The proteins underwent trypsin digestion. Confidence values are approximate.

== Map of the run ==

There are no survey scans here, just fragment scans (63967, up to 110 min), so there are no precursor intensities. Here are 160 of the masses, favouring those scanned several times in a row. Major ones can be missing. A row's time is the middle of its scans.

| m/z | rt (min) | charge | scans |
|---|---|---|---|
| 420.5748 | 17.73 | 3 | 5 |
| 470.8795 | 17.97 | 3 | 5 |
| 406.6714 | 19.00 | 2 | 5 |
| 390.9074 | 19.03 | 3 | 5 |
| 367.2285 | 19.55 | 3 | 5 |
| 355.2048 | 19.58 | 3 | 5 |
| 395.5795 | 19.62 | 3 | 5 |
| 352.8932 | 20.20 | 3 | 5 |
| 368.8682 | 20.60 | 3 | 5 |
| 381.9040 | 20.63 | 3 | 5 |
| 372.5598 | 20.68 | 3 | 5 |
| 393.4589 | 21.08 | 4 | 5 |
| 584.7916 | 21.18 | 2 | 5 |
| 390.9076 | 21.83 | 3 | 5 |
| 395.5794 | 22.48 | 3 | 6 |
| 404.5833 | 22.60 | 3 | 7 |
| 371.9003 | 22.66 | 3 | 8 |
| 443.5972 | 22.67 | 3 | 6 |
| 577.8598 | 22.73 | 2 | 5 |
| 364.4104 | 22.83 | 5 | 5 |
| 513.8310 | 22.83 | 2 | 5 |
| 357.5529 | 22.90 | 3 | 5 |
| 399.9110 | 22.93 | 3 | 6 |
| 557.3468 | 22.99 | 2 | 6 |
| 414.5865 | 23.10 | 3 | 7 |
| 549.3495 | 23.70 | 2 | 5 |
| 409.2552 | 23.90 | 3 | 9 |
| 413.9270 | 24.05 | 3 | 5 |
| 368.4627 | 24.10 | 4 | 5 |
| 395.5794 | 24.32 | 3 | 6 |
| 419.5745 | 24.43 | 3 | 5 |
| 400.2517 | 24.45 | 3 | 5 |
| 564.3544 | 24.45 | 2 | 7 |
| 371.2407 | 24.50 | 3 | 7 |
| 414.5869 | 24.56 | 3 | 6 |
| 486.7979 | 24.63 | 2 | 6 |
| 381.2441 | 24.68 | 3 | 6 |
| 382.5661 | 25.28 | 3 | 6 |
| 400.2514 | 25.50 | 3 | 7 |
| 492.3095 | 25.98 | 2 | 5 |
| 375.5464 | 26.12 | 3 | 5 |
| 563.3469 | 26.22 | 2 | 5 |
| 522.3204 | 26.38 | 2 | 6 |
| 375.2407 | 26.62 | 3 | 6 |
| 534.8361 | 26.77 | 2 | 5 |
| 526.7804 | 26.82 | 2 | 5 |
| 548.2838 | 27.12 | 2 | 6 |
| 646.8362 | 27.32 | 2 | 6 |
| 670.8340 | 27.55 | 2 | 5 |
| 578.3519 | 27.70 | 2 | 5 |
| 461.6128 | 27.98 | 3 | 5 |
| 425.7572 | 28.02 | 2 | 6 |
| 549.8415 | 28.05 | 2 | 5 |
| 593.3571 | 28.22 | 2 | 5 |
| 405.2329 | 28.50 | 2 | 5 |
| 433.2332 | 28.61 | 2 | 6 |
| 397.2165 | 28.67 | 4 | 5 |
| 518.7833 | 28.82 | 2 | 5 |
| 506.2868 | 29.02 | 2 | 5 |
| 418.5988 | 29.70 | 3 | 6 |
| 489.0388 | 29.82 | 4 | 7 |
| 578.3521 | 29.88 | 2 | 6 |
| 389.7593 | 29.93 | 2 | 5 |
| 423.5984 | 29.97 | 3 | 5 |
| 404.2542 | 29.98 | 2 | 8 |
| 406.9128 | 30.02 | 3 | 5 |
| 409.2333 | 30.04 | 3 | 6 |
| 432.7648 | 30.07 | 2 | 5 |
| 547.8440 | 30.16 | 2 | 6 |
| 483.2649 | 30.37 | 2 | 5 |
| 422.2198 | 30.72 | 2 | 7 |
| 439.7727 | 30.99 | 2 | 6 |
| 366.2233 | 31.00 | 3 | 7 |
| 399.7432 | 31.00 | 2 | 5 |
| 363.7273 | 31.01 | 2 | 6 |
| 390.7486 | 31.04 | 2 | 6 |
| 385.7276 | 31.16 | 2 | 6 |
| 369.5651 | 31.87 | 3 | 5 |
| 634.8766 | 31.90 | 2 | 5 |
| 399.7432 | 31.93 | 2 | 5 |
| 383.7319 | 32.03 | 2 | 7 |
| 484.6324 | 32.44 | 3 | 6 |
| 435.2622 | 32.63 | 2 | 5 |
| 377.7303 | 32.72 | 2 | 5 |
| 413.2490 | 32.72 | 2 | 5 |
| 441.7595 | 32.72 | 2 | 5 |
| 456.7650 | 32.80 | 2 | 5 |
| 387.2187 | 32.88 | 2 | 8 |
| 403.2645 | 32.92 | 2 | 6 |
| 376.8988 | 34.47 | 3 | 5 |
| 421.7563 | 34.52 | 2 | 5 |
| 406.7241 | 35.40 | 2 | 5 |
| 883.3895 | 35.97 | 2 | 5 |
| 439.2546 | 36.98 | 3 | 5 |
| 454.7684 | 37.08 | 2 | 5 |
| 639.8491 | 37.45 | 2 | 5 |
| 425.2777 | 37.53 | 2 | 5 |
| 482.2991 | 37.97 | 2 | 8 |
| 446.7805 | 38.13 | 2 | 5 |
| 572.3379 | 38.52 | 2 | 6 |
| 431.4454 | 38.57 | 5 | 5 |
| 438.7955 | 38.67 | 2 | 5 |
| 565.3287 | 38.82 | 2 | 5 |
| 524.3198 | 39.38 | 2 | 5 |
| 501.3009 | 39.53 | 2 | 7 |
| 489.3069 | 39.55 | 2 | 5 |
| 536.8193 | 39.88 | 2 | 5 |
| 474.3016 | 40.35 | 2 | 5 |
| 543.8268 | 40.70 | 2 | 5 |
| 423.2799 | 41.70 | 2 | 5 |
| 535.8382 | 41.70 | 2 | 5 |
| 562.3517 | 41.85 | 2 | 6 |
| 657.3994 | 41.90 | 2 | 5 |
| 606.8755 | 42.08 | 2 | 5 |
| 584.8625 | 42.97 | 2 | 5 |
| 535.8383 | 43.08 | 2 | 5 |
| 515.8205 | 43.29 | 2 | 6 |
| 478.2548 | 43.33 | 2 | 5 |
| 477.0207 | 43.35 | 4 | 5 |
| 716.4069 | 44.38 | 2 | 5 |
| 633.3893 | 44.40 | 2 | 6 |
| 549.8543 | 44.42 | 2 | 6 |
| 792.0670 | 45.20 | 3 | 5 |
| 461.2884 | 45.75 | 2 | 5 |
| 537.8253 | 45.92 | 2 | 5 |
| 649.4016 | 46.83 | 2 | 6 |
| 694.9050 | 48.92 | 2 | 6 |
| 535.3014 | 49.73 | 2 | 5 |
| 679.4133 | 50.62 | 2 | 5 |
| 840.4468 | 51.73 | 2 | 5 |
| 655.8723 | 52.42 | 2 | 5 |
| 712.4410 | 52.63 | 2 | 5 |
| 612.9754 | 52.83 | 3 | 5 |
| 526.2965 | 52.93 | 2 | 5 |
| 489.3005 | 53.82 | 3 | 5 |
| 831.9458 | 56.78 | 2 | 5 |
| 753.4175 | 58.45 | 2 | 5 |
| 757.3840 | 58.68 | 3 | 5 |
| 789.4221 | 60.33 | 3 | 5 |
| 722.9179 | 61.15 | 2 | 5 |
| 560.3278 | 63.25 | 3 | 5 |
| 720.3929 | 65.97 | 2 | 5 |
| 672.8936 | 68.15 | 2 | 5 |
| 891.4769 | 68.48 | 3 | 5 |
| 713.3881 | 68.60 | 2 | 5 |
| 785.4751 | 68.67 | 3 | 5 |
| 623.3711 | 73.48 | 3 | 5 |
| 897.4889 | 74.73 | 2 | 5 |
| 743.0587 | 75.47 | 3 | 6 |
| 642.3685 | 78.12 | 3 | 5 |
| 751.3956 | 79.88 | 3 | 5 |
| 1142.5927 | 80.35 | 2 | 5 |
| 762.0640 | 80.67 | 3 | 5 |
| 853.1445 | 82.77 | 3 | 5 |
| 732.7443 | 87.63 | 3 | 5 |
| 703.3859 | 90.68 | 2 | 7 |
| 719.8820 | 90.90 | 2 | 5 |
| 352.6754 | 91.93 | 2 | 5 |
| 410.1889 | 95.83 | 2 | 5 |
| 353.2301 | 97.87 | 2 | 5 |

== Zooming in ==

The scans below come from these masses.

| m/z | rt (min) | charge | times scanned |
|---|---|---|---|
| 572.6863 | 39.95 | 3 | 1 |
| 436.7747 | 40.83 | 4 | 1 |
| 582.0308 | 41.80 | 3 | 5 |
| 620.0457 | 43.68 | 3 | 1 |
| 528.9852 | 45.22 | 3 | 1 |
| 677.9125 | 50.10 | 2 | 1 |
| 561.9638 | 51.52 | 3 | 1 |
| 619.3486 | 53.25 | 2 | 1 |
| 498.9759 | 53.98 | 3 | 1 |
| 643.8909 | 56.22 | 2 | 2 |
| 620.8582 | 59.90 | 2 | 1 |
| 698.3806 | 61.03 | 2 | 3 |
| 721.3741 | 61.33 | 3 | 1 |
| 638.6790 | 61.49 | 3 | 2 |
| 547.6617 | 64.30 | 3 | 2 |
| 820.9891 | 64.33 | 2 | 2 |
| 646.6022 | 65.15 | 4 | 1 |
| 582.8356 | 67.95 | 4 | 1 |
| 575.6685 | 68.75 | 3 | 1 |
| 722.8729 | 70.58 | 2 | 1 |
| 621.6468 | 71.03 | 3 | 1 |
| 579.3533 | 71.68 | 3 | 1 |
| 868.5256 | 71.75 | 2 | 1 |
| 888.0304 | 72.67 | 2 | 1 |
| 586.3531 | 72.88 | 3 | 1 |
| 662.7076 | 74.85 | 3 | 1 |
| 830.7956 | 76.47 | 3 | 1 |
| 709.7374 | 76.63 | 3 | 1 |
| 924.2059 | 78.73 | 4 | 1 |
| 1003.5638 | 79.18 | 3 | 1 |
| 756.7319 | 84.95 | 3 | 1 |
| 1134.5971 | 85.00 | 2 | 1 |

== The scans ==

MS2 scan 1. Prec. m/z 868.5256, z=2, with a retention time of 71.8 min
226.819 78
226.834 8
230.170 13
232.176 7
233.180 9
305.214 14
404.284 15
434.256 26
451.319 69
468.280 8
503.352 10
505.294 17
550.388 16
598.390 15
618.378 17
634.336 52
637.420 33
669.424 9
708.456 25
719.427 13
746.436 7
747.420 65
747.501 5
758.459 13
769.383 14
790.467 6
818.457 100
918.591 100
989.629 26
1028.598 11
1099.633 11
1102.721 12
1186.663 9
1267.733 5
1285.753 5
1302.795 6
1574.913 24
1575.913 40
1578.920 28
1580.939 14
Peak identities: 451.319 is y1 +K(+304.21) | 550.388 is y2 +V | 637.420 is y3 +S | 708.456 is y4 +A | 918.591 is y6 +PL | 989.629 is y7 +A | 1102.721 is y8 +L | 1302.795 is y10 +AE | 434.256 is b1 +(+304.21)-E | 505.294 is b2 +A | 634.336 is b3 +E | 747.420 is b4 +L | 818.457 is b5 +A | 1028.598 is b7 +PL | 1099.633 is b8 +A | 1186.663 is b9 +S | 719.427 is a4 | 790.467 is a5 | 468.280 is internal PLASV | 305.214 is cleaved tag
Top hit: (+304.21)-EAELAPLASVK(+304.21)
P(correct): 99%

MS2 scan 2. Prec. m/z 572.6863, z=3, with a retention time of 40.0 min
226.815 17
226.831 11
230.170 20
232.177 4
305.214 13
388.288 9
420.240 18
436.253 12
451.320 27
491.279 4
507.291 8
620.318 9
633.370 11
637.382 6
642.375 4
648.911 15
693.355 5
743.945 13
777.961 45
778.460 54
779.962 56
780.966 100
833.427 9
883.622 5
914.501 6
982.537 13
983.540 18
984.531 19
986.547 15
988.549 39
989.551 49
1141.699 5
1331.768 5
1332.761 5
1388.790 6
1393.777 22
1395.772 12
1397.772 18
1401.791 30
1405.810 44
Peak identities: 451.320 is y1 +K(+304.21) | 883.622 is y2 +K(+304.21) | 648.911 is y6++ | 420.240 is b1 +(+304.21)-D | 491.279 is b2 +A | 620.318 is b3 +E | 833.427 is b5 +NV | 633.370 is b6++ +K(+304.21) | 305.214 is cleaved tag
Top hit: (+304.21)-DAENVK(+304.21)K(+304.21)
P(correct): 90%

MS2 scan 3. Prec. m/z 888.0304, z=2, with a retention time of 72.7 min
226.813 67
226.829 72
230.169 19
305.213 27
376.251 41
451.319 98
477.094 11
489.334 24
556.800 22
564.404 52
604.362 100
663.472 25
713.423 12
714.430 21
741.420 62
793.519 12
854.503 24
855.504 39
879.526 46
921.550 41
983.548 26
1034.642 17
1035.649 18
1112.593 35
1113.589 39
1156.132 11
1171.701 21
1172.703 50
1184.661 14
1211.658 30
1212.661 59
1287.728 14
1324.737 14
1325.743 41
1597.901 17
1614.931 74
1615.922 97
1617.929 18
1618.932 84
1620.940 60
Peak identities: 451.319 is y1 +K(+304.21) | 564.404 is y2 +I | 663.472 is y3 +V | 921.550 is y5 +EE | 1034.642 is y6 +I | 1171.701 is y7 +H | 376.251 is b1 +(+304.21)-A | 489.334 is b2 +L | 604.362 is b3 +D | 741.420 is b4 +H | 854.503 is b5 +I | 983.548 is b6 +E | 1112.593 is b7 +E | 556.800 is b7++ | 1211.658 is b8 +V | 1324.737 is b9 +I | 713.423 is a4 | 305.213 is cleaved tag | 1035.649 is y6 isotope | 1113.589 is b7 isotope
Top hit: (+304.21)-ALDHIEEVIK(+304.21)
P(correct): 99%

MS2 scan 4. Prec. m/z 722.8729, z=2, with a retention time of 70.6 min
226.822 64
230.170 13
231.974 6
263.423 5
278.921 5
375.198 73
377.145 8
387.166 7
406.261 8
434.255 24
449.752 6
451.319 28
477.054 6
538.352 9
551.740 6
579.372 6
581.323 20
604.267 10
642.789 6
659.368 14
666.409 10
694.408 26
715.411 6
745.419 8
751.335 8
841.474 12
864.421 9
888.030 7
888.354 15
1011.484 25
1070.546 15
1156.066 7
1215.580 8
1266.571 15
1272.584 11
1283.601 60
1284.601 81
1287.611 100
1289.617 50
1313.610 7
Peak identities: 375.198 is y3 +AER | 604.267 is y6 +GGD | 751.335 is y7 +F | 864.421 is y8 +L | 1011.484 is y9 +F | 434.255 is b1 +(+304.21)-E | 581.323 is b2 +F | 694.408 is b3 +L | 841.474 is b4 +F | 1070.546 is b7 +GGD | 406.261 is a1 | 666.409 is a3 | 377.145 is internal FGGD
Top hit: (+304.21)-EFLFGGDAER
P(correct): 99%

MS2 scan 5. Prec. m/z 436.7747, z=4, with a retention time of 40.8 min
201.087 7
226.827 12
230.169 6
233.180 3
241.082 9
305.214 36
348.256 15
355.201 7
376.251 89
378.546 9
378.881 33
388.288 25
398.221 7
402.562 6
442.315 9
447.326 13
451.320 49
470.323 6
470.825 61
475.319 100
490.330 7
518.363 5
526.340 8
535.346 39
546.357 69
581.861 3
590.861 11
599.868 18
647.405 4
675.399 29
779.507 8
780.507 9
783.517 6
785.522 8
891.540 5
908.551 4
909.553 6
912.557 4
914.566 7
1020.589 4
Peak identities: 451.320 is y1 +K(+304.21) | 442.315 is y2++ +K(+304.21) | 470.825 is y3++ +G | 535.346 is y4++ +E | 599.868 is y5++ +E | 376.251 is b1 +(+304.21)-A | 475.319 is b2 +V | 546.357 is b3 +A | 675.399 is b4 +E | 526.340 is y4-H2O++ | 590.861 is y5-H2O++ | 348.256 is a1 | 447.326 is a2 | 518.363 is a3 | 647.405 is a4 | 201.087 is internal AE | 490.330 is internal GK(+304.21) | 305.214 is cleaved tag
Top hit: (+304.21)-AVAEEGK(+304.21)K(+304.21)
P(correct): 99%

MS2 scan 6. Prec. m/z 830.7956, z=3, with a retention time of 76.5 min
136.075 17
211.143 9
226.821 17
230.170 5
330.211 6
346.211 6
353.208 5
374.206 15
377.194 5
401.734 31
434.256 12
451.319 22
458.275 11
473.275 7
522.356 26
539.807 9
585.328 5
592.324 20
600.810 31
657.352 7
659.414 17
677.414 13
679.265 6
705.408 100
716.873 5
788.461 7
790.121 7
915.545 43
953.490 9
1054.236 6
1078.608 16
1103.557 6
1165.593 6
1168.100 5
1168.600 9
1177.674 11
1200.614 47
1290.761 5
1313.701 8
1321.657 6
Peak identities: 451.319 is y1 +K(+304.21) | 522.356 is y2 +A | 659.414 is y3 +H | 330.211 is y3++ | 788.461 is y4 +E | 1103.557 is y7 +AED | 1200.614 is y8 +P | 600.810 is y8++ | 1313.701 is y9 +L | 657.352 is y9++ | 434.256 is b1 +(+304.21)-E | 592.324 is b3 +TG | 705.408 is b4 +I | 915.545 is b6 +PL | 1078.608 is b7 +Y | 1177.674 is b8 +V | 1290.761 is b9 +L | 677.414 is a4 | 211.143 is internal IP | 374.206 is internal PLY | 473.275 is internal PLYV | 679.265 is internal PAEDEH | 136.075 is immonium Y
Top hit: (+304.21)-ETGIPLYVLPAEDEHAK(+304.21)
P(correct): 99%

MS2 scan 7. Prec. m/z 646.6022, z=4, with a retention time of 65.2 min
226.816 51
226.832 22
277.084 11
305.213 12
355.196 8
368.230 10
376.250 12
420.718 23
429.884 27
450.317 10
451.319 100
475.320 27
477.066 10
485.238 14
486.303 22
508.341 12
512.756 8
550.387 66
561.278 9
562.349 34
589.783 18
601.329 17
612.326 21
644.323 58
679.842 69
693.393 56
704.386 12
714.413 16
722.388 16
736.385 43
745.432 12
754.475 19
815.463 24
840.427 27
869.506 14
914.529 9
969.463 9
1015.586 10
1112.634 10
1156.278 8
Peak identities: 486.303 is y4 | 601.329 is y5 +D | 714.413 is y6 +L | 815.463 is y7 +T | 914.529 is y8 +V | 1112.634 is y10 +PT | 644.323 is b9++ | 429.884 is b9+++ | 679.842 is b10++ +A | 736.385 is b11++ +L | 368.230 is y3-NH3 | 305.213 is cleaved tag
Top hit: (+304.21)-VRDVM(+15.99)HGGDALPTVTLDTPIR
P(correct): 35%
Could also be: other - 65%

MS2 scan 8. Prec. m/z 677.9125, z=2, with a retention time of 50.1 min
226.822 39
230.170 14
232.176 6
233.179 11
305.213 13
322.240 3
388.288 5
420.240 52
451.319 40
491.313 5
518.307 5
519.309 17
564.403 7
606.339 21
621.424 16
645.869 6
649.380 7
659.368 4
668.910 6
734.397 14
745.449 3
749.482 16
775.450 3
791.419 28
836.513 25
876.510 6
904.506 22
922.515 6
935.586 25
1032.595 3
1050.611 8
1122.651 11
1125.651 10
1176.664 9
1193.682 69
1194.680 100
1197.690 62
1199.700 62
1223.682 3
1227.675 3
Peak identities: 451.319 is y1 +K(+304.21) | 564.403 is y2 +L | 621.424 is y3 +G | 749.482 is y5 +AG | 836.513 is y6 +S | 935.586 is y7 +V | 420.240 is b1 +(+304.21)-D | 519.309 is b2 +V | 606.339 is b3 +S | 734.397 is b5 +AG | 791.419 is b6 +G | 904.506 is b7 +L | 659.368 is b4-H2O | 491.313 is a2 | 876.510 is a7 | 668.910 is precursor-H2O++ | 305.213 is cleaved tag
Top hit: (+304.21)-DVSAGGLK(+304.21)
P(correct): 99%

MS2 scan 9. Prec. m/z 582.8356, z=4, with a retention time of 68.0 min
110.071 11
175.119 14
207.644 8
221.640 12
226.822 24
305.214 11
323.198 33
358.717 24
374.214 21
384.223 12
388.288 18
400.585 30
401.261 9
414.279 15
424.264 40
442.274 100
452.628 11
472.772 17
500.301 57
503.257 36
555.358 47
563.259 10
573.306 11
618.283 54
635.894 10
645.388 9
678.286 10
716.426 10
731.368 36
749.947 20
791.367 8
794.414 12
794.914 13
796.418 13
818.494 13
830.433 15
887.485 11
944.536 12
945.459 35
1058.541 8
Peak identities: 175.119 is y1 +R | 374.214 is y4 +AGA | 503.257 is y5 +E | 618.283 is y6 +D | 731.368 is y7 +I | 830.433 is y8 +V | 945.459 is y9 +D | 1058.541 is y10 +I | 887.485 is y14++ | 442.274 is b1 +(+304.21)-H | 221.640 is b1++ | 555.358 is b2 +L | 384.223 is b4++ +PD | 400.585 is b5+++ +K(+304.21) | 635.894 is b6++ +A | 424.264 is b6+++ | 749.947 is b8++ +ID | 500.301 is b8+++ | 414.279 is a1 | 645.388 is internal PDK(+304.21) | 716.426 is internal PDK(+304.21)A | 944.536 is internal PDK(+304.21)AID | 110.071 is immonium H | 305.214 is cleaved tag
Top hit: (+304.21)-HLPDK(+304.21)AIDVIDEAGAR
P(correct): 99%

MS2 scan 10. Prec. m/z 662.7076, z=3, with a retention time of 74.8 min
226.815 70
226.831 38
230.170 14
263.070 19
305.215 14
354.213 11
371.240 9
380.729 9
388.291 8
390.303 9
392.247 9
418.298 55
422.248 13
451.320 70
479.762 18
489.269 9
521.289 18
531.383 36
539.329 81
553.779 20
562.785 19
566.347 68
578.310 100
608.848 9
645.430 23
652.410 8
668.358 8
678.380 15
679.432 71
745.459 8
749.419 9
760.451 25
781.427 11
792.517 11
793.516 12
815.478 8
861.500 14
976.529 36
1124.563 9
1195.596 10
Peak identities: 451.320 is y1 +K(+304.21) | 566.347 is y2 +D | 679.432 is y3 +I | 792.517 is y4 +I | 418.298 is b1 +(+304.21)-L | 531.383 is b2 +L | 645.430 is b3 +N | 760.451 is b4 +D | 861.500 is b5 +T | 976.529 is b6 +D | 390.303 is a1 | 263.070 is internal DM(+15.99) | 305.215 is cleaved tag
Top hit: (+304.21)-LLNDTDM(+15.99)AIIDK(+304.21)
P(correct): 99%

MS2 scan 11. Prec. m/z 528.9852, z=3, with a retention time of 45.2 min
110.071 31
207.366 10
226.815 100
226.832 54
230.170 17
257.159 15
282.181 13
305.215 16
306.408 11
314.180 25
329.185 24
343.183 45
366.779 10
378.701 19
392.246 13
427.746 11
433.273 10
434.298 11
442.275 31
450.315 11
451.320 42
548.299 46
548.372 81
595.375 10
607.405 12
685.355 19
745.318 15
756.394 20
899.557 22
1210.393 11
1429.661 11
Peak identities: 451.320 is y1 +K(+304.21) | 548.372 is y2 +P | 433.273 is b1 +(+304.21)-Q | 548.299 is b2 +N(+0.98) | 685.355 is b3 +H | 343.183 is b3++ | 756.394 is b4 +A | 378.701 is b4++ | 434.298 is y1-NH3 | 282.181 is internal PAL | 110.071 is immonium H | 305.215 is cleaved tag
Top hit: (+304.21)-QN(+0.98)HAPALPK(+304.21)
P(correct): 98%

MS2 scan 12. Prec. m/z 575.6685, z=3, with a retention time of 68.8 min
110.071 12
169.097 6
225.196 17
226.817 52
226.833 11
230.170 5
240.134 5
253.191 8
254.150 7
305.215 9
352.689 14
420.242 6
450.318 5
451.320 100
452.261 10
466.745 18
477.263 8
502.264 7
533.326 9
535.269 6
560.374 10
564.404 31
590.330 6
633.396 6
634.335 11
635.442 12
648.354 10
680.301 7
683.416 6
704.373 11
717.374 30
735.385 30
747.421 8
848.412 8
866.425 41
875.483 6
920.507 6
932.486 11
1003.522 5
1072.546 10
Peak identities: 451.320 is y1 +K(+304.21) | 564.404 is y2 +I | 420.242 is b1 +(+304.21)-D | 704.373 is b3 +FH | 352.689 is b3++ | 932.486 is b5 +ID | 466.745 is b5++ | 110.071 is immonium H | 305.215 is cleaved tag
Top hit: (+304.21)-DFHIDIN(+0.98)IK(+304.21) with an M+1 precursor
P(correct): 90%

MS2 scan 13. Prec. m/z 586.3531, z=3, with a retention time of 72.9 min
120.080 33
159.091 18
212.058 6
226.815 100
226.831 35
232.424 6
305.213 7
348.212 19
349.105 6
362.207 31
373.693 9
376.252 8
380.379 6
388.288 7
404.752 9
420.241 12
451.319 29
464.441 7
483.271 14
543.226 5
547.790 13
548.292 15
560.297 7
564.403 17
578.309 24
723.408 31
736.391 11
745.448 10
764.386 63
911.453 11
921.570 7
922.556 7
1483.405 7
Compared with scan 3, the neutral mass is about 18.01 Da lighter. Shared peaks include scan 3's b1, y1 and y2. Moved by the same mass, divided by the ion's charge: scan 3's b4 to 723.408, b7++ to 547.790.
Peak identities: 451.319 is y1 +K(+304.21) | 564.403 is y2 +I | 376.252 is b1 +(+304.21)-A | 723.408 is b4 +LD(-18.01)H | 362.207 is b4++ | 483.271 is b6++ +IE | 547.790 is b7++ +E | 305.213 is cleaved tag | 548.292 is b7++ isotope
Top hit: (+304.21)-ALD(-18.01)HIEEVIK(+304.21)
P(correct): 85%
Could also be: other - 15%

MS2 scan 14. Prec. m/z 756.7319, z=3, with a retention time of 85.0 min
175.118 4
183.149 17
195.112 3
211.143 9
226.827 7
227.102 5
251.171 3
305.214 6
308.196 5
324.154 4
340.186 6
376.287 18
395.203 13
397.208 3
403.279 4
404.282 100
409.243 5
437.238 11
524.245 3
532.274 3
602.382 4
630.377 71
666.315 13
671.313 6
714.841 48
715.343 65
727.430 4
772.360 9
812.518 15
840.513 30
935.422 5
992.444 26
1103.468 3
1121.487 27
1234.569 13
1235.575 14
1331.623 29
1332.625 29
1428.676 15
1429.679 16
Peak identities: 175.118 is y1 +R | 395.203 is y3 +GY | 524.245 is y4 +E | 671.313 is y5 +F | 772.360 is y6 +T | 935.422 is y7 +Y | 992.444 is y8 +G | 1121.487 is y9 +E | 1234.569 is y10 +L | 1331.623 is y11 +P | 666.315 is y11++ | 1428.676 is y12 +P | 714.841 is y12++ | 404.282 is b1 +(+304.21)-V | 630.377 is b3 +PE | 727.430 is b4 +P | 840.513 is b5 +L | 1103.468 is y9-H2O | 376.287 is a1 | 602.382 is a3 | 812.518 is a5 | 183.149 is internal PL-CO | 195.112 is internal PP | 211.143 is internal PL | 227.102 is internal PE | 308.196 is internal PLP | 324.154 is internal PEP | 340.186 is internal EPL | 397.208 is internal PLEG | 437.238 is internal PEPL | 305.214 is cleaved tag | 715.343 is y12++ isotope | 1235.575 is y10 isotope | 1332.625 is y11 isotope | 1429.679 is y12 isotope
Top hit: (+304.21)-VPEPLPPLEGYTFEGYR
P(correct): 99%

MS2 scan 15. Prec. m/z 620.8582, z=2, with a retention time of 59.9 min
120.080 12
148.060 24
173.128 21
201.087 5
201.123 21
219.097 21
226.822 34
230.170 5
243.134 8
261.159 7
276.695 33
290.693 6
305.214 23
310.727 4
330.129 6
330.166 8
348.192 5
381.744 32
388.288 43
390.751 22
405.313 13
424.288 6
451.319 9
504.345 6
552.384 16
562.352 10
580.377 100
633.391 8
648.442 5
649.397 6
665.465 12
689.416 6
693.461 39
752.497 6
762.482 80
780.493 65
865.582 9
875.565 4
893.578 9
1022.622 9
Peak identities: 148.060 is y1 +E | 219.097 is y2 +A | 580.377 is b2 +K(+304.21)F | 693.461 is b3 +I | 780.493 is b4 +S | 390.751 is b4++ | 893.578 is b5 +I | 1022.622 is b6 +E | 201.087 is y2-H2O | 330.129 is y3-H2O | 762.482 is b4-H2O | 381.744 is b4-H2O++ | 875.565 is b5-H2O | 405.313 is a1 | 552.384 is a2 | 665.465 is a3 | 752.497 is a4 | 865.582 is a5 | 173.128 is internal IS-CO | 201.123 is internal IS | 243.134 is internal IE | 261.159 is internal FI | 330.166 is internal SIE | 348.192 is internal FIS | 120.080 is immonium F | 305.214 is cleaved tag
Top hit: K(+304.21)FISIEAE
P(correct): 90%

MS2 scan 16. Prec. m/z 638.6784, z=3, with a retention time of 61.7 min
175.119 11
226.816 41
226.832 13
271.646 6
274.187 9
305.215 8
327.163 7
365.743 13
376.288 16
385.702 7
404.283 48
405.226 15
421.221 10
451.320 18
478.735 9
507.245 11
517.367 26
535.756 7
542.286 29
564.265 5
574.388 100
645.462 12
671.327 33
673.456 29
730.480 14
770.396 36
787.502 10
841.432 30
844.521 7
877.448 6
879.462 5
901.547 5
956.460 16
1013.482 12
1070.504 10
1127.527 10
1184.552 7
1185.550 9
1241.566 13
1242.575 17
Peak identities: 175.119 is y1 +R | 274.187 is y2 +V | 405.226 is y3 +M | 542.286 is y4 +H | 271.646 is y4++ | 671.327 is y5 +E | 770.396 is y6 +V | 385.702 is y6++ | 841.432 is y7 +A | 421.221 is y7++ | 956.460 is y8 +N(+0.98) | 478.735 is y8++ | 1013.482 is y9 +G | 507.245 is y9++ | 1070.504 is y10 +G | 535.756 is y10++ | 1127.527 is y11 +G | 564.265 is y11++ | 1184.552 is y12 +G | 1241.566 is y13 +G | 404.283 is b1 +(+304.21)-V | 517.367 is b2 +I | 574.388 is b3 +G | 673.456 is b4 +V | 730.480 is b5 +G | 787.502 is b6 +G | 844.521 is b7 +G | 901.547 is b8 +G | 327.163 is y5-H2O++ | 376.288 is a1 | 645.462 is a4 | 305.215 is cleaved tag | 1185.550 is y12 isotope | 1242.575 is y13 isotope
Top hit: (+304.21)-VIGVGGGGGN(+0.98)AVEHMVR
P(correct): 99%

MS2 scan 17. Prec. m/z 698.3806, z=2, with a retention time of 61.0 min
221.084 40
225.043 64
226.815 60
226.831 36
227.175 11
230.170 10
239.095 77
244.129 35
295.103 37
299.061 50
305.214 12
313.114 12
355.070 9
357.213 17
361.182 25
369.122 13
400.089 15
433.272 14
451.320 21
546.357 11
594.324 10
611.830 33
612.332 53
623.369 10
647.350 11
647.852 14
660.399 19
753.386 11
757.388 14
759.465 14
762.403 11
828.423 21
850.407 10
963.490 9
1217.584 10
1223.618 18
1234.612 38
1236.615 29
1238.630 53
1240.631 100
Peak identities: 361.182 is y3 +GER | 850.407 is y7 | 963.490 is y8 +L | 433.272 is b1 +(+304.21)-Q | 546.357 is b2 +L | 660.399 is b3 +N | 759.465 is b4 +V | 305.214 is cleaved tag
Top hit: (+304.21)-QLNVFEGER
P(correct): 90%

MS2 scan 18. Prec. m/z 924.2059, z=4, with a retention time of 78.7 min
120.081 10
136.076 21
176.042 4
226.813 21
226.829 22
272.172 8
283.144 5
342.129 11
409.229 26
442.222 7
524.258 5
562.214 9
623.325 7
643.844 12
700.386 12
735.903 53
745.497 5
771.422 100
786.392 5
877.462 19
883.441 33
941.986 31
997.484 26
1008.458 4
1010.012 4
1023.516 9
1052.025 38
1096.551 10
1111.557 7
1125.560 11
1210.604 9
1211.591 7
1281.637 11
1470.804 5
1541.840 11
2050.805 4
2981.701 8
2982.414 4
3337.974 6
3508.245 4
Peak identities: 272.172 is y2 +PR | 409.229 is y3 +H | 524.258 is y4 +D | 623.325 is y5 +V | 786.392 is y6 +Y | 883.441 is y7 +P | 442.222 is y7++ | 997.484 is y8 +N | 1096.551 is y9 +V | 1210.604 is y10 +N | 1281.637 is y11 +A | 643.844 is b8++ | 700.386 is b9++ +L | 1470.804 is b10 +A | 735.903 is b10++ | 1541.840 is b11 +A | 771.422 is b11++ | 877.462 is b13++ +PD | 941.986 is b14++ +E | 1023.516 is b15++ +Y | 1052.025 is b16++ +G | 1125.560 is b17++ +F | 342.129 is internal PDE | 562.214 is internal PDEYG | 120.081 is immonium F | 136.076 is immonium Y
Top hit: (+304.21)-ERPPTTWNLAAPDEYGFYANVNPYVDHPR
P(correct): 99%

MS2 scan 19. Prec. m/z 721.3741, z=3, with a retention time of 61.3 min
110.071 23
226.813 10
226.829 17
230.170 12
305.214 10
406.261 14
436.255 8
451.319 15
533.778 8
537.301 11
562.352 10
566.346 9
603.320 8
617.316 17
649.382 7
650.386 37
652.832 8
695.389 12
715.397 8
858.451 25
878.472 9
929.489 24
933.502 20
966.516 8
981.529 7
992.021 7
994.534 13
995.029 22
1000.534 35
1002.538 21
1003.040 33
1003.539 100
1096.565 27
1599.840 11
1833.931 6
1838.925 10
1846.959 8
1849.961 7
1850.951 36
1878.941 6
Peak identities: 451.319 is y1 +K(+304.21) | 566.346 is y2 +D | 695.389 is y3 +E | 858.451 is y4 +Y | 929.489 is y5 +A | 533.778 is y6++ +H | 436.255 is b1 +(+304.21)-M | 537.301 is b2 +T | 650.386 is b3 +L | 933.502 is b6 +PEG | 1096.565 is b7 +Y | 617.316 is b8++ +H | 652.832 is b9++ +A | 110.071 is immonium H | 305.214 is cleaved tag
Top hit: (+304.21)-MTLPEGYHAYEDK(+304.21)
P(correct): 99%

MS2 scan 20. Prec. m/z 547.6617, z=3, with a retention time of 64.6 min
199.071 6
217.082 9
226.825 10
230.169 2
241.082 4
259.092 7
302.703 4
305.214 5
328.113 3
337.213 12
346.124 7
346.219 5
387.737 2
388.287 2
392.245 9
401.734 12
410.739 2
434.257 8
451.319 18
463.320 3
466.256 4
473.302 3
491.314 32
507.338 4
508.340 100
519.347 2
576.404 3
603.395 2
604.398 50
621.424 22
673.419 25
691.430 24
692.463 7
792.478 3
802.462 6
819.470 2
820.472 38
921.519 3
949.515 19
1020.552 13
Peak identities: 451.319 is y1 +K(+304.21) | 508.340 is y2 +G | 621.424 is y3 +L | 692.463 is y4 +A | 392.245 is b1 +(+304.21)-S | 491.314 is b2 +V | 604.398 is b3 +L | 691.430 is b4 +S | 820.472 is b5 +E | 949.515 is b6 +E | 1020.552 is b7 +A | 302.703 is y3-NH3++ | 473.302 is b2-H2O | 673.419 is b4-H2O | 802.462 is b5-H2O | 463.320 is a2 | 576.404 is a3 | 792.478 is a5 | 921.519 is a6 | 199.071 is internal SE-H2O | 217.082 is internal SE | 241.082 is internal EE-H2O | 259.092 is internal EE | 328.113 is internal SEE-H2O | 346.124 is internal SEE | 305.214 is cleaved tag
Top hit: (+304.21)-SVLSEEALGK(+304.21)
P(correct): 99%

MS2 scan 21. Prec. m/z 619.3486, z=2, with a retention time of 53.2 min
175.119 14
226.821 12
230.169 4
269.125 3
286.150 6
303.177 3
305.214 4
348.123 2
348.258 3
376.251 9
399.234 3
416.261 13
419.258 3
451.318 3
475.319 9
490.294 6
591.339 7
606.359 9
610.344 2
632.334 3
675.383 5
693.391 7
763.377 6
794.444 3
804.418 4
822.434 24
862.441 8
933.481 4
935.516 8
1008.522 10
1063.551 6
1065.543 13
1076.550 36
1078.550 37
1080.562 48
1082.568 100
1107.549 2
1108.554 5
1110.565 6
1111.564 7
Peak identities: 175.119 is y1 +R | 303.177 is y2 +Q | 416.261 is y3 +L | 632.334 is y5 +SE | 763.377 is y6 +M | 862.441 is y7 +V | 376.251 is b1 +(+304.21)-A | 475.319 is b2 +V | 606.359 is b3 +M | 693.391 is b4 +S | 822.434 is b5 +E | 935.516 is b6 +L | 286.150 is y2-NH3 | 399.234 is y3-NH3 | 675.383 is b4-H2O | 804.418 is b5-H2O | 348.258 is a1 | 610.344 is precursor-H2O++ | 348.123 is internal MSE | 305.214 is cleaved tag
Top hit: (+304.21)-AVMSELQR
P(correct): 99%

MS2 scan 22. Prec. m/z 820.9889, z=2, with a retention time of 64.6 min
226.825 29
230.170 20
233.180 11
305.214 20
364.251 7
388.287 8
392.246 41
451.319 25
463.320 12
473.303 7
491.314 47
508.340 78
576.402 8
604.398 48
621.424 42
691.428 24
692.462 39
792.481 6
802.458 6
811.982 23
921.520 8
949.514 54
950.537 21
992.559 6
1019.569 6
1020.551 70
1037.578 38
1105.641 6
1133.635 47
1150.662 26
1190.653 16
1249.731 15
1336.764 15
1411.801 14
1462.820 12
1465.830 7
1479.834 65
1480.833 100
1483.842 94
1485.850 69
Same neutral mass as scan 20, at another charge and at about the same time. Recurring here: that scan's b3, b4, b6, b7, y1, y2, y3 and y4.
Peak identities: 451.319 is y1 +K(+304.21) | 508.340 is y2 +G | 621.424 is y3 +L | 692.462 is y4 +A | 950.537 is y6 +EE | 1037.578 is y7 +S | 1150.662 is y8 +L | 1249.731 is y9 +V | 392.246 is b1 +(+304.21)-S | 491.314 is b2 +V | 604.398 is b3 +L | 691.428 is b4 +S | 949.514 is b6 +EE | 1020.551 is b7 +A | 1133.635 is b8 +L | 1190.653 is b9 +G | 1019.569 is y7-H2O | 473.303 is b2-H2O | 802.458 is b5-H2O | 364.251 is a1 | 463.320 is a2 | 576.402 is a3 | 921.520 is a6 | 992.559 is a7 | 1105.641 is a8 | 811.982 is precursor-H2O++ | 305.214 is cleaved tag
Top hit: (+304.21)-SVLSEEALGK(+304.21)
P(correct): 99%

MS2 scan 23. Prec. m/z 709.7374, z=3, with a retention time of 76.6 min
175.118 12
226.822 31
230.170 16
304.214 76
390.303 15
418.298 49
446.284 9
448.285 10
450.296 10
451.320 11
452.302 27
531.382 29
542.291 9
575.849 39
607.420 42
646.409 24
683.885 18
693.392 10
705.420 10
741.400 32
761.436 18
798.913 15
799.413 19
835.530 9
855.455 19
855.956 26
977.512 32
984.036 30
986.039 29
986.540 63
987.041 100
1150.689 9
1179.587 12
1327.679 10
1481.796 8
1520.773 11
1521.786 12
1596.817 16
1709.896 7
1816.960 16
Peak identities: 175.118 is y1 +R | 607.420 is y2 +K(+304.21) | 304.214 is y2++ | 835.530 is y4 +ID | 1150.689 is y7 +MAI | 575.849 is y7++ | 683.885 is y9++ +TD | 1481.796 is y10 +D | 741.400 is y10++ | 1596.817 is y11 +N(+0.98) | 798.913 is y11++ | 1709.896 is y12 +L | 855.455 is y12++ | 418.298 is b1 +(+304.21)-L | 531.382 is b2 +L | 646.409 is b3 +N(+0.98) | 761.436 is b4 +D | 977.512 is b6 +TD | 1179.587 is b8 +MA | 1520.773 is b11 +IID | 705.420 is y3-NH3 | 390.303 is a1 | 799.413 is y11++ isotope | 855.956 is y12++ isotope | 1521.786 is b11 isotope
Top hit: (+304.21)-LLN(+0.98)DTDMAIIDK(+304.21)R
P(correct): 99%

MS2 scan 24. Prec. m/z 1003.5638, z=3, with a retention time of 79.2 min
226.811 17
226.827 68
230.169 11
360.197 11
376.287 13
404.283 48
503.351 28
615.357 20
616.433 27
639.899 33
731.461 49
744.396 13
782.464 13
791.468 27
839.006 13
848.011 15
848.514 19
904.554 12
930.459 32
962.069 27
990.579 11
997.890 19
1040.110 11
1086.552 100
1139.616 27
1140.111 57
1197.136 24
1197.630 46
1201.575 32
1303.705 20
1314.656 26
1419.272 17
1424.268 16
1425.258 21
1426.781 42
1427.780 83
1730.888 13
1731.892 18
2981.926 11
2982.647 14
Peak identities: 360.197 is y3 +QGR | 615.357 is y6 +AAI | 744.396 is y7 +E | 930.459 is y9 +GE | 1086.552 is y11 +GV | 1201.575 is y12 +D | 1314.656 is y13 +I | 1730.888 is y17 | 1139.616 is y19++ +K(+304.21)D | 1197.136 is y20++ +N(+0.98) | 404.283 is b1 +(+304.21)-V | 503.351 is b2 +V | 616.433 is b3 +I | 731.461 is b4 +N(+0.98) | 639.899 is b6++ +K(+304.21)D | 791.468 is b9++ +TTT | 848.011 is b10++ +I | 904.554 is b11++ +I | 962.069 is b12++ +D | 990.579 is b13++ +G | 1040.110 is b14++ +V | 782.464 is b9-H2O++ | 839.006 is b10-H2O++ | 376.287 is a1 | 997.890 is precursor-NH3+++ | 848.514 is b10++ isotope | 1140.111 is y19++ isotope | 1197.630 is y20++ isotope | 1731.892 is y17 isotope
Top hit: (+304.21)-VVIN(+0.98)K(+304.21)DTTTIIDGVGEEAAIQGR
P(correct): 99%

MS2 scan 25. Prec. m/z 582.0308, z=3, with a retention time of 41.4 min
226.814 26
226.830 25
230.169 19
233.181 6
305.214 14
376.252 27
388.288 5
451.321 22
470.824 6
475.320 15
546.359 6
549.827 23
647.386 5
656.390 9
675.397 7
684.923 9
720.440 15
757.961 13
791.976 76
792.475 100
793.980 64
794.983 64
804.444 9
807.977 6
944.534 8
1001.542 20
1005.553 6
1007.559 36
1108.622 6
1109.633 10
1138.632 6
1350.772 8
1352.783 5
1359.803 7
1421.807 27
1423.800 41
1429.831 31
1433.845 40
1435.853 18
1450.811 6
The same neutral mass as scan 5, at another charge. Recurring here: that scan's b1, b2, b3, b4, y1 and y3++.
Peak identities: 451.321 is y1 +K(+304.21) | 470.824 is y3++ +GK(+304.21) | 684.923 is y7++ | 376.252 is b1 +(+304.21)-A | 475.320 is b2 +V | 546.359 is b3 +A | 675.397 is b4 +E | 804.444 is b5 +E | 647.386 is b7++ +GK(+304.21) | 305.214 is cleaved tag
Top hit: (+304.21)-AVAEEGK(+304.21)K(+304.21)
P(correct): 90%

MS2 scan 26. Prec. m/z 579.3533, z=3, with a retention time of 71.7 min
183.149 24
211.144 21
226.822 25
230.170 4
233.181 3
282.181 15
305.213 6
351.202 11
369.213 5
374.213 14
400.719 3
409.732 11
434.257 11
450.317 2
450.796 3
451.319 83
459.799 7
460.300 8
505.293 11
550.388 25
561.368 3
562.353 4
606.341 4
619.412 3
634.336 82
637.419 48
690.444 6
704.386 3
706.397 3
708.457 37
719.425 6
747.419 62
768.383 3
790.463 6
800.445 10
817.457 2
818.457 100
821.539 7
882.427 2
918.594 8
The same neutral mass as scan 1, at another charge and at about the same time. The peaks in common include that scan's b3, b4, b5, y1, y2, y3, y4 and y6.
Peak identities: 451.319 is y1 +K(+304.21) | 550.388 is y2 +V | 637.419 is y3 +S | 708.457 is y4 +A | 821.539 is y5 +L | 918.594 is y6 +P | 459.799 is y6++ | 434.257 is b1 +(+304.21)-E | 505.293 is b2 +A | 634.336 is b3 +E | 747.419 is b4 +L | 818.457 is b5 +A | 619.412 is y3-H2O | 690.444 is y4-H2O | 450.796 is y6-H2O++ | 800.445 is b5-H2O | 606.341 is a3 | 719.425 is a4 | 790.463 is a5 | 183.149 is internal PL-CO | 211.144 is internal PL | 282.181 is internal LAP | 369.213 is internal PLAS | 305.213 is cleaved tag | 460.300 is y6++ isotope
Top hit: (+304.21)-EAELAPLASVK(+304.21)
P(correct): 99%

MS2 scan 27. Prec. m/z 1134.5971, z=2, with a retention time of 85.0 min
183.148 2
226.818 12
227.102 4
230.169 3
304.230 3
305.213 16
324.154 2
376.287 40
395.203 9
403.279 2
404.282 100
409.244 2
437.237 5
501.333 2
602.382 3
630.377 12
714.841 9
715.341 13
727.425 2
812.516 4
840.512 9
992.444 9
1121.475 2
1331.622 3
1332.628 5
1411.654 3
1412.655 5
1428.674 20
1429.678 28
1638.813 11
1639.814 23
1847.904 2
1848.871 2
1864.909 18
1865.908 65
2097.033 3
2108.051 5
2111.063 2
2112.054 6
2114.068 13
The same neutral mass as scan 14, at another charge and at about the same time. Recurring here: that scan's b3, b4, b5, y3, y8, y11, y12 and y12++.
Peak identities: 395.203 is y3 +GYR | 992.444 is y8 | 1331.622 is y11 +PLE | 1428.674 is y12 +P | 714.841 is y12++ | 1638.813 is y14 +PL | 1864.909 is y16 +PE | 404.282 is b1 +(+304.21)-V | 501.333 is b2 +P | 630.377 is b3 +E | 727.425 is b4 +P | 840.512 is b5 +L | 1411.654 is y12-NH3 | 376.287 is a1 | 602.382 is a3 | 812.516 is a5 | 227.102 is internal PE | 324.154 is internal PEP | 437.237 is internal PEPL | 305.213 is cleaved tag | 715.341 is y12++ isotope | 1412.655 is y12-NH3 isotope | 1429.678 is y12 isotope
Top hit: (+304.21)-VPEPLPPLEGYTFEGYR
P(correct): 99%

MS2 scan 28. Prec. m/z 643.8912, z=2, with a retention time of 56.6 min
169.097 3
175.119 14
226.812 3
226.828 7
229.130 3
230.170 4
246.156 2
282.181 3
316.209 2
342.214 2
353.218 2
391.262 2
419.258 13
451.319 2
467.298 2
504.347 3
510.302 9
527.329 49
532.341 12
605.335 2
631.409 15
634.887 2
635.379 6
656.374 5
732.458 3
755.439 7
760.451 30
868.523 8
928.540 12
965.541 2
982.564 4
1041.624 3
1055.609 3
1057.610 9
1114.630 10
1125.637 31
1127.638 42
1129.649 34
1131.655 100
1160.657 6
Peak identities: 175.119 is y1 +R | 246.156 is y2 +A | 527.329 is y5 +PAI | 656.374 is y6 +E | 755.439 is y7 +V | 868.523 is y8 +L | 419.258 is b1 +(+304.21)-N | 532.341 is b2 +L | 631.409 is b3 +V | 760.451 is b4 +E | 928.540 is b6 +PA | 1041.624 is b7 +I | 229.130 is y2-NH3 | 342.214 is y3-NH3 | 510.302 is y5-NH3 | 391.262 is a1 | 504.347 is a2 | 732.458 is a4 | 634.887 is precursor-H2O++ | 635.379 is precursor-NH3++ | 169.097 is internal PA | 282.181 is internal PAI | 353.218 is internal PAIA
Top hit: (+304.21)-NLVEPAIAR
P(correct): 99%

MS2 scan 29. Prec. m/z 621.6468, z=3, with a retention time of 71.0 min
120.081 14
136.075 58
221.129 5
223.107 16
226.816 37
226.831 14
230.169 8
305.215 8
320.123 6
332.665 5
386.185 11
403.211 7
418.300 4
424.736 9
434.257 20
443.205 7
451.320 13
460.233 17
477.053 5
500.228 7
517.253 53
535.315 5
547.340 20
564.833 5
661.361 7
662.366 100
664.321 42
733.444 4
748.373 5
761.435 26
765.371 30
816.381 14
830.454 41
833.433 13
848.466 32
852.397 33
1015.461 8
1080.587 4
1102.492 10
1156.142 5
Peak identities: 403.211 is y3 +PMR | 460.233 is y4 +G | 517.253 is y5 +G | 664.321 is y6 +F | 332.665 is y6++ | 765.371 is y7 +T | 852.397 is y8 +S | 1015.461 is y9 +Y | 1102.492 is y10 +S | 434.257 is b1 +(+304.21)-E | 547.340 is b2 +I | 662.366 is b3 +D | 761.435 is b4 +V | 848.466 is b5 +S | 386.185 is y3-NH3 | 443.205 is y4-NH3 | 500.228 is y5-NH3 | 830.454 is b5-H2O | 733.444 is a4 | 120.081 is immonium F | 136.075 is immonium Y | 305.215 is cleaved tag
Top hit: (+304.21)-EIDVSYSTFGGPMR
P(correct): 99%

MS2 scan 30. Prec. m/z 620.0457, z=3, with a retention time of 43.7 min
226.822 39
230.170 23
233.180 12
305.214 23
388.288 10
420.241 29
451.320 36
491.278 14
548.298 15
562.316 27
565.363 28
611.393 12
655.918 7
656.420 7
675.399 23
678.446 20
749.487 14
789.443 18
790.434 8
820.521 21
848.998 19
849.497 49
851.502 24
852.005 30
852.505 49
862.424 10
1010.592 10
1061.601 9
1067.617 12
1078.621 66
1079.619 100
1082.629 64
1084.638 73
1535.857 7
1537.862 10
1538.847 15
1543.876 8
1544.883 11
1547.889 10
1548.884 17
Peak identities: 451.320 is y1 +K(+304.21) | 655.918 is y6++ | 548.298 is b3 +(+304.21)-GAD | 862.424 is b6 +NAE | 305.214 is cleaved tag | 656.420 is y6++ isotope
Top hit: (+304.21)-GADNAEIK(+304.21)K(+304.21)
P(correct): 90%

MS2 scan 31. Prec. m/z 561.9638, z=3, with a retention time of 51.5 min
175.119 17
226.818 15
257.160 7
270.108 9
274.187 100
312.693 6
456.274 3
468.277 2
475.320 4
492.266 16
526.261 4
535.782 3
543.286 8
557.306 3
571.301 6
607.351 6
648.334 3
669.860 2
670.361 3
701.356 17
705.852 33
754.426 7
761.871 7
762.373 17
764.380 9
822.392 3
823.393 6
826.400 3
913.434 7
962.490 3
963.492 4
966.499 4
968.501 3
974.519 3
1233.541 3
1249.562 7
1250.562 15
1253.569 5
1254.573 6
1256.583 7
Peak identities: 175.119 is y1 +R | 274.187 is y2 +V | 543.286 is y5 +PGD | 701.356 is y7 +SA | 913.434 is y9 +PD | 468.277 is b1 +(+304.21)-Y | 312.693 is b2++ +R | 492.266 is b5++ +FPD | 535.782 is b6++ +S | 571.301 is b7++ +A | 648.334 is b9++ +PG | 705.852 is b10++ +D | 257.160 is y2-NH3 | 526.261 is y5-NH3 | 607.351 is b2-NH3 | 754.426 is b3-NH3 | 966.499 is b5-NH3 | 270.108 is internal PGD
Top hit: (+304.21)-YRFPDSAPGDVR
P(correct): 99%

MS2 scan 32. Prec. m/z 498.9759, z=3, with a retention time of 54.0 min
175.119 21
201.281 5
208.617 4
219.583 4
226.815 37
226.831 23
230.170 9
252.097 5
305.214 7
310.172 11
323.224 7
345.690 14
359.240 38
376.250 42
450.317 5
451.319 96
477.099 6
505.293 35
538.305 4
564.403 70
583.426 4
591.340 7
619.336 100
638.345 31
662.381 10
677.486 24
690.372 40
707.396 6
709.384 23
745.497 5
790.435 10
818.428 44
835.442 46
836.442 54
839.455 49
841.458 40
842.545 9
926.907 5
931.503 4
Peak identities: 451.319 is y1 +K(+304.21) | 564.403 is y2 +I | 677.486 is y3 +L | 376.250 is b1 +(+304.21)-A | 505.293 is b2 +E | 619.336 is b3 +N | 690.372 is b4 +A | 818.428 is b5 +Q | 591.340 is a3 | 662.381 is a4 | 790.435 is a5 | 305.214 is cleaved tag
Top hit: (+304.21)-AENAQLIK(+304.21)
P(correct): 99%

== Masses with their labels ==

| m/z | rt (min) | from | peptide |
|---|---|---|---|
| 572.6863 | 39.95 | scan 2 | (+304.21)-DAENVK(+304.21)K(+304.21) |
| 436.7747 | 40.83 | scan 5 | (+304.21)-AVAEEGK(+304.21)K(+304.21) |
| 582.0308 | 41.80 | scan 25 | (+304.21)-AVAEEGK(+304.21)K(+304.21) |
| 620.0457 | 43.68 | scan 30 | (+304.21)-GADNAEIK(+304.21)K(+304.21) |
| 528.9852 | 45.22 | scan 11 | (+304.21)-QN(+0.98)HAPALPK(+304.21) |
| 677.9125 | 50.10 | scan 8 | (+304.21)-DVSAGGLK(+304.21) |
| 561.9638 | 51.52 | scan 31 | (+304.21)-YRFPDSAPGDVR |
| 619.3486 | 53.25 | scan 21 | (+304.21)-AVMSELQR |
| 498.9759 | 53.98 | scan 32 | (+304.21)-AENAQLIK(+304.21) |
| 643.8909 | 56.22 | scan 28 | (+304.21)-NLVEPAIAR |
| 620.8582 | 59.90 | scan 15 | K(+304.21)FISIEAE |
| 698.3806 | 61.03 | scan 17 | (+304.21)-QLNVFEGER |
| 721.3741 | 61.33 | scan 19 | (+304.21)-MTLPEGYHAYEDK(+304.21) |
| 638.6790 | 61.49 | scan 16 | (+304.21)-VIGVGGGGGN(+0.98)AVEHMVR |
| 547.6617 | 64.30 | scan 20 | (+304.21)-SVLSEEALGK(+304.21) |
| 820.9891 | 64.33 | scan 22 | (+304.21)-SVLSEEALGK(+304.21) |
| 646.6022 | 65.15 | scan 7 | (+304.21)-VRDVM(+15.99)HGGDALPTVTLDTPIR (only a guess) |
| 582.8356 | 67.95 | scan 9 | (+304.21)-HLPDK(+304.21)AIDVIDEAGAR |
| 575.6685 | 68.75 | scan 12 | (+304.21)-DFHIDIN(+0.98)IK(+304.21) with an M+1 precursor |
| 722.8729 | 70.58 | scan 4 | (+304.21)-EFLFGGDAER |
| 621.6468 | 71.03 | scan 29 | (+304.21)-EIDVSYSTFGGPMR |
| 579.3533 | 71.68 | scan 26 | (+304.21)-EAELAPLASVK(+304.21) |
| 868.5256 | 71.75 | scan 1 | (+304.21)-EAELAPLASVK(+304.21) |
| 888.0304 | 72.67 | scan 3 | (+304.21)-ALDHIEEVIK(+304.21) |
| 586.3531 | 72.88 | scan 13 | (+304.21)-ALD(-18.01)HIEEVIK(+304.21) |
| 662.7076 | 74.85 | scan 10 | (+304.21)-LLNDTDM(+15.99)AIIDK(+304.21) |
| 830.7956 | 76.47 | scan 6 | (+304.21)-ETGIPLYVLPAEDEHAK(+304.21) |
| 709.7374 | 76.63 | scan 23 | (+304.21)-LLN(+0.98)DTDMAIIDK(+304.21)R |
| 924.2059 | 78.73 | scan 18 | (+304.21)-ERPPTTWNLAAPDEYGFYANVNPYVDHPR |
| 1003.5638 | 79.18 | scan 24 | (+304.21)-VVIN(+0.98)K(+304.21)DTTTIIDGVGEEAAIQGR |
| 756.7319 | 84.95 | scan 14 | (+304.21)-VPEPLPPLEGYTFEGYR |
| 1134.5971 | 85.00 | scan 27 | (+304.21)-VPEPLPPLEGYTFEGYR |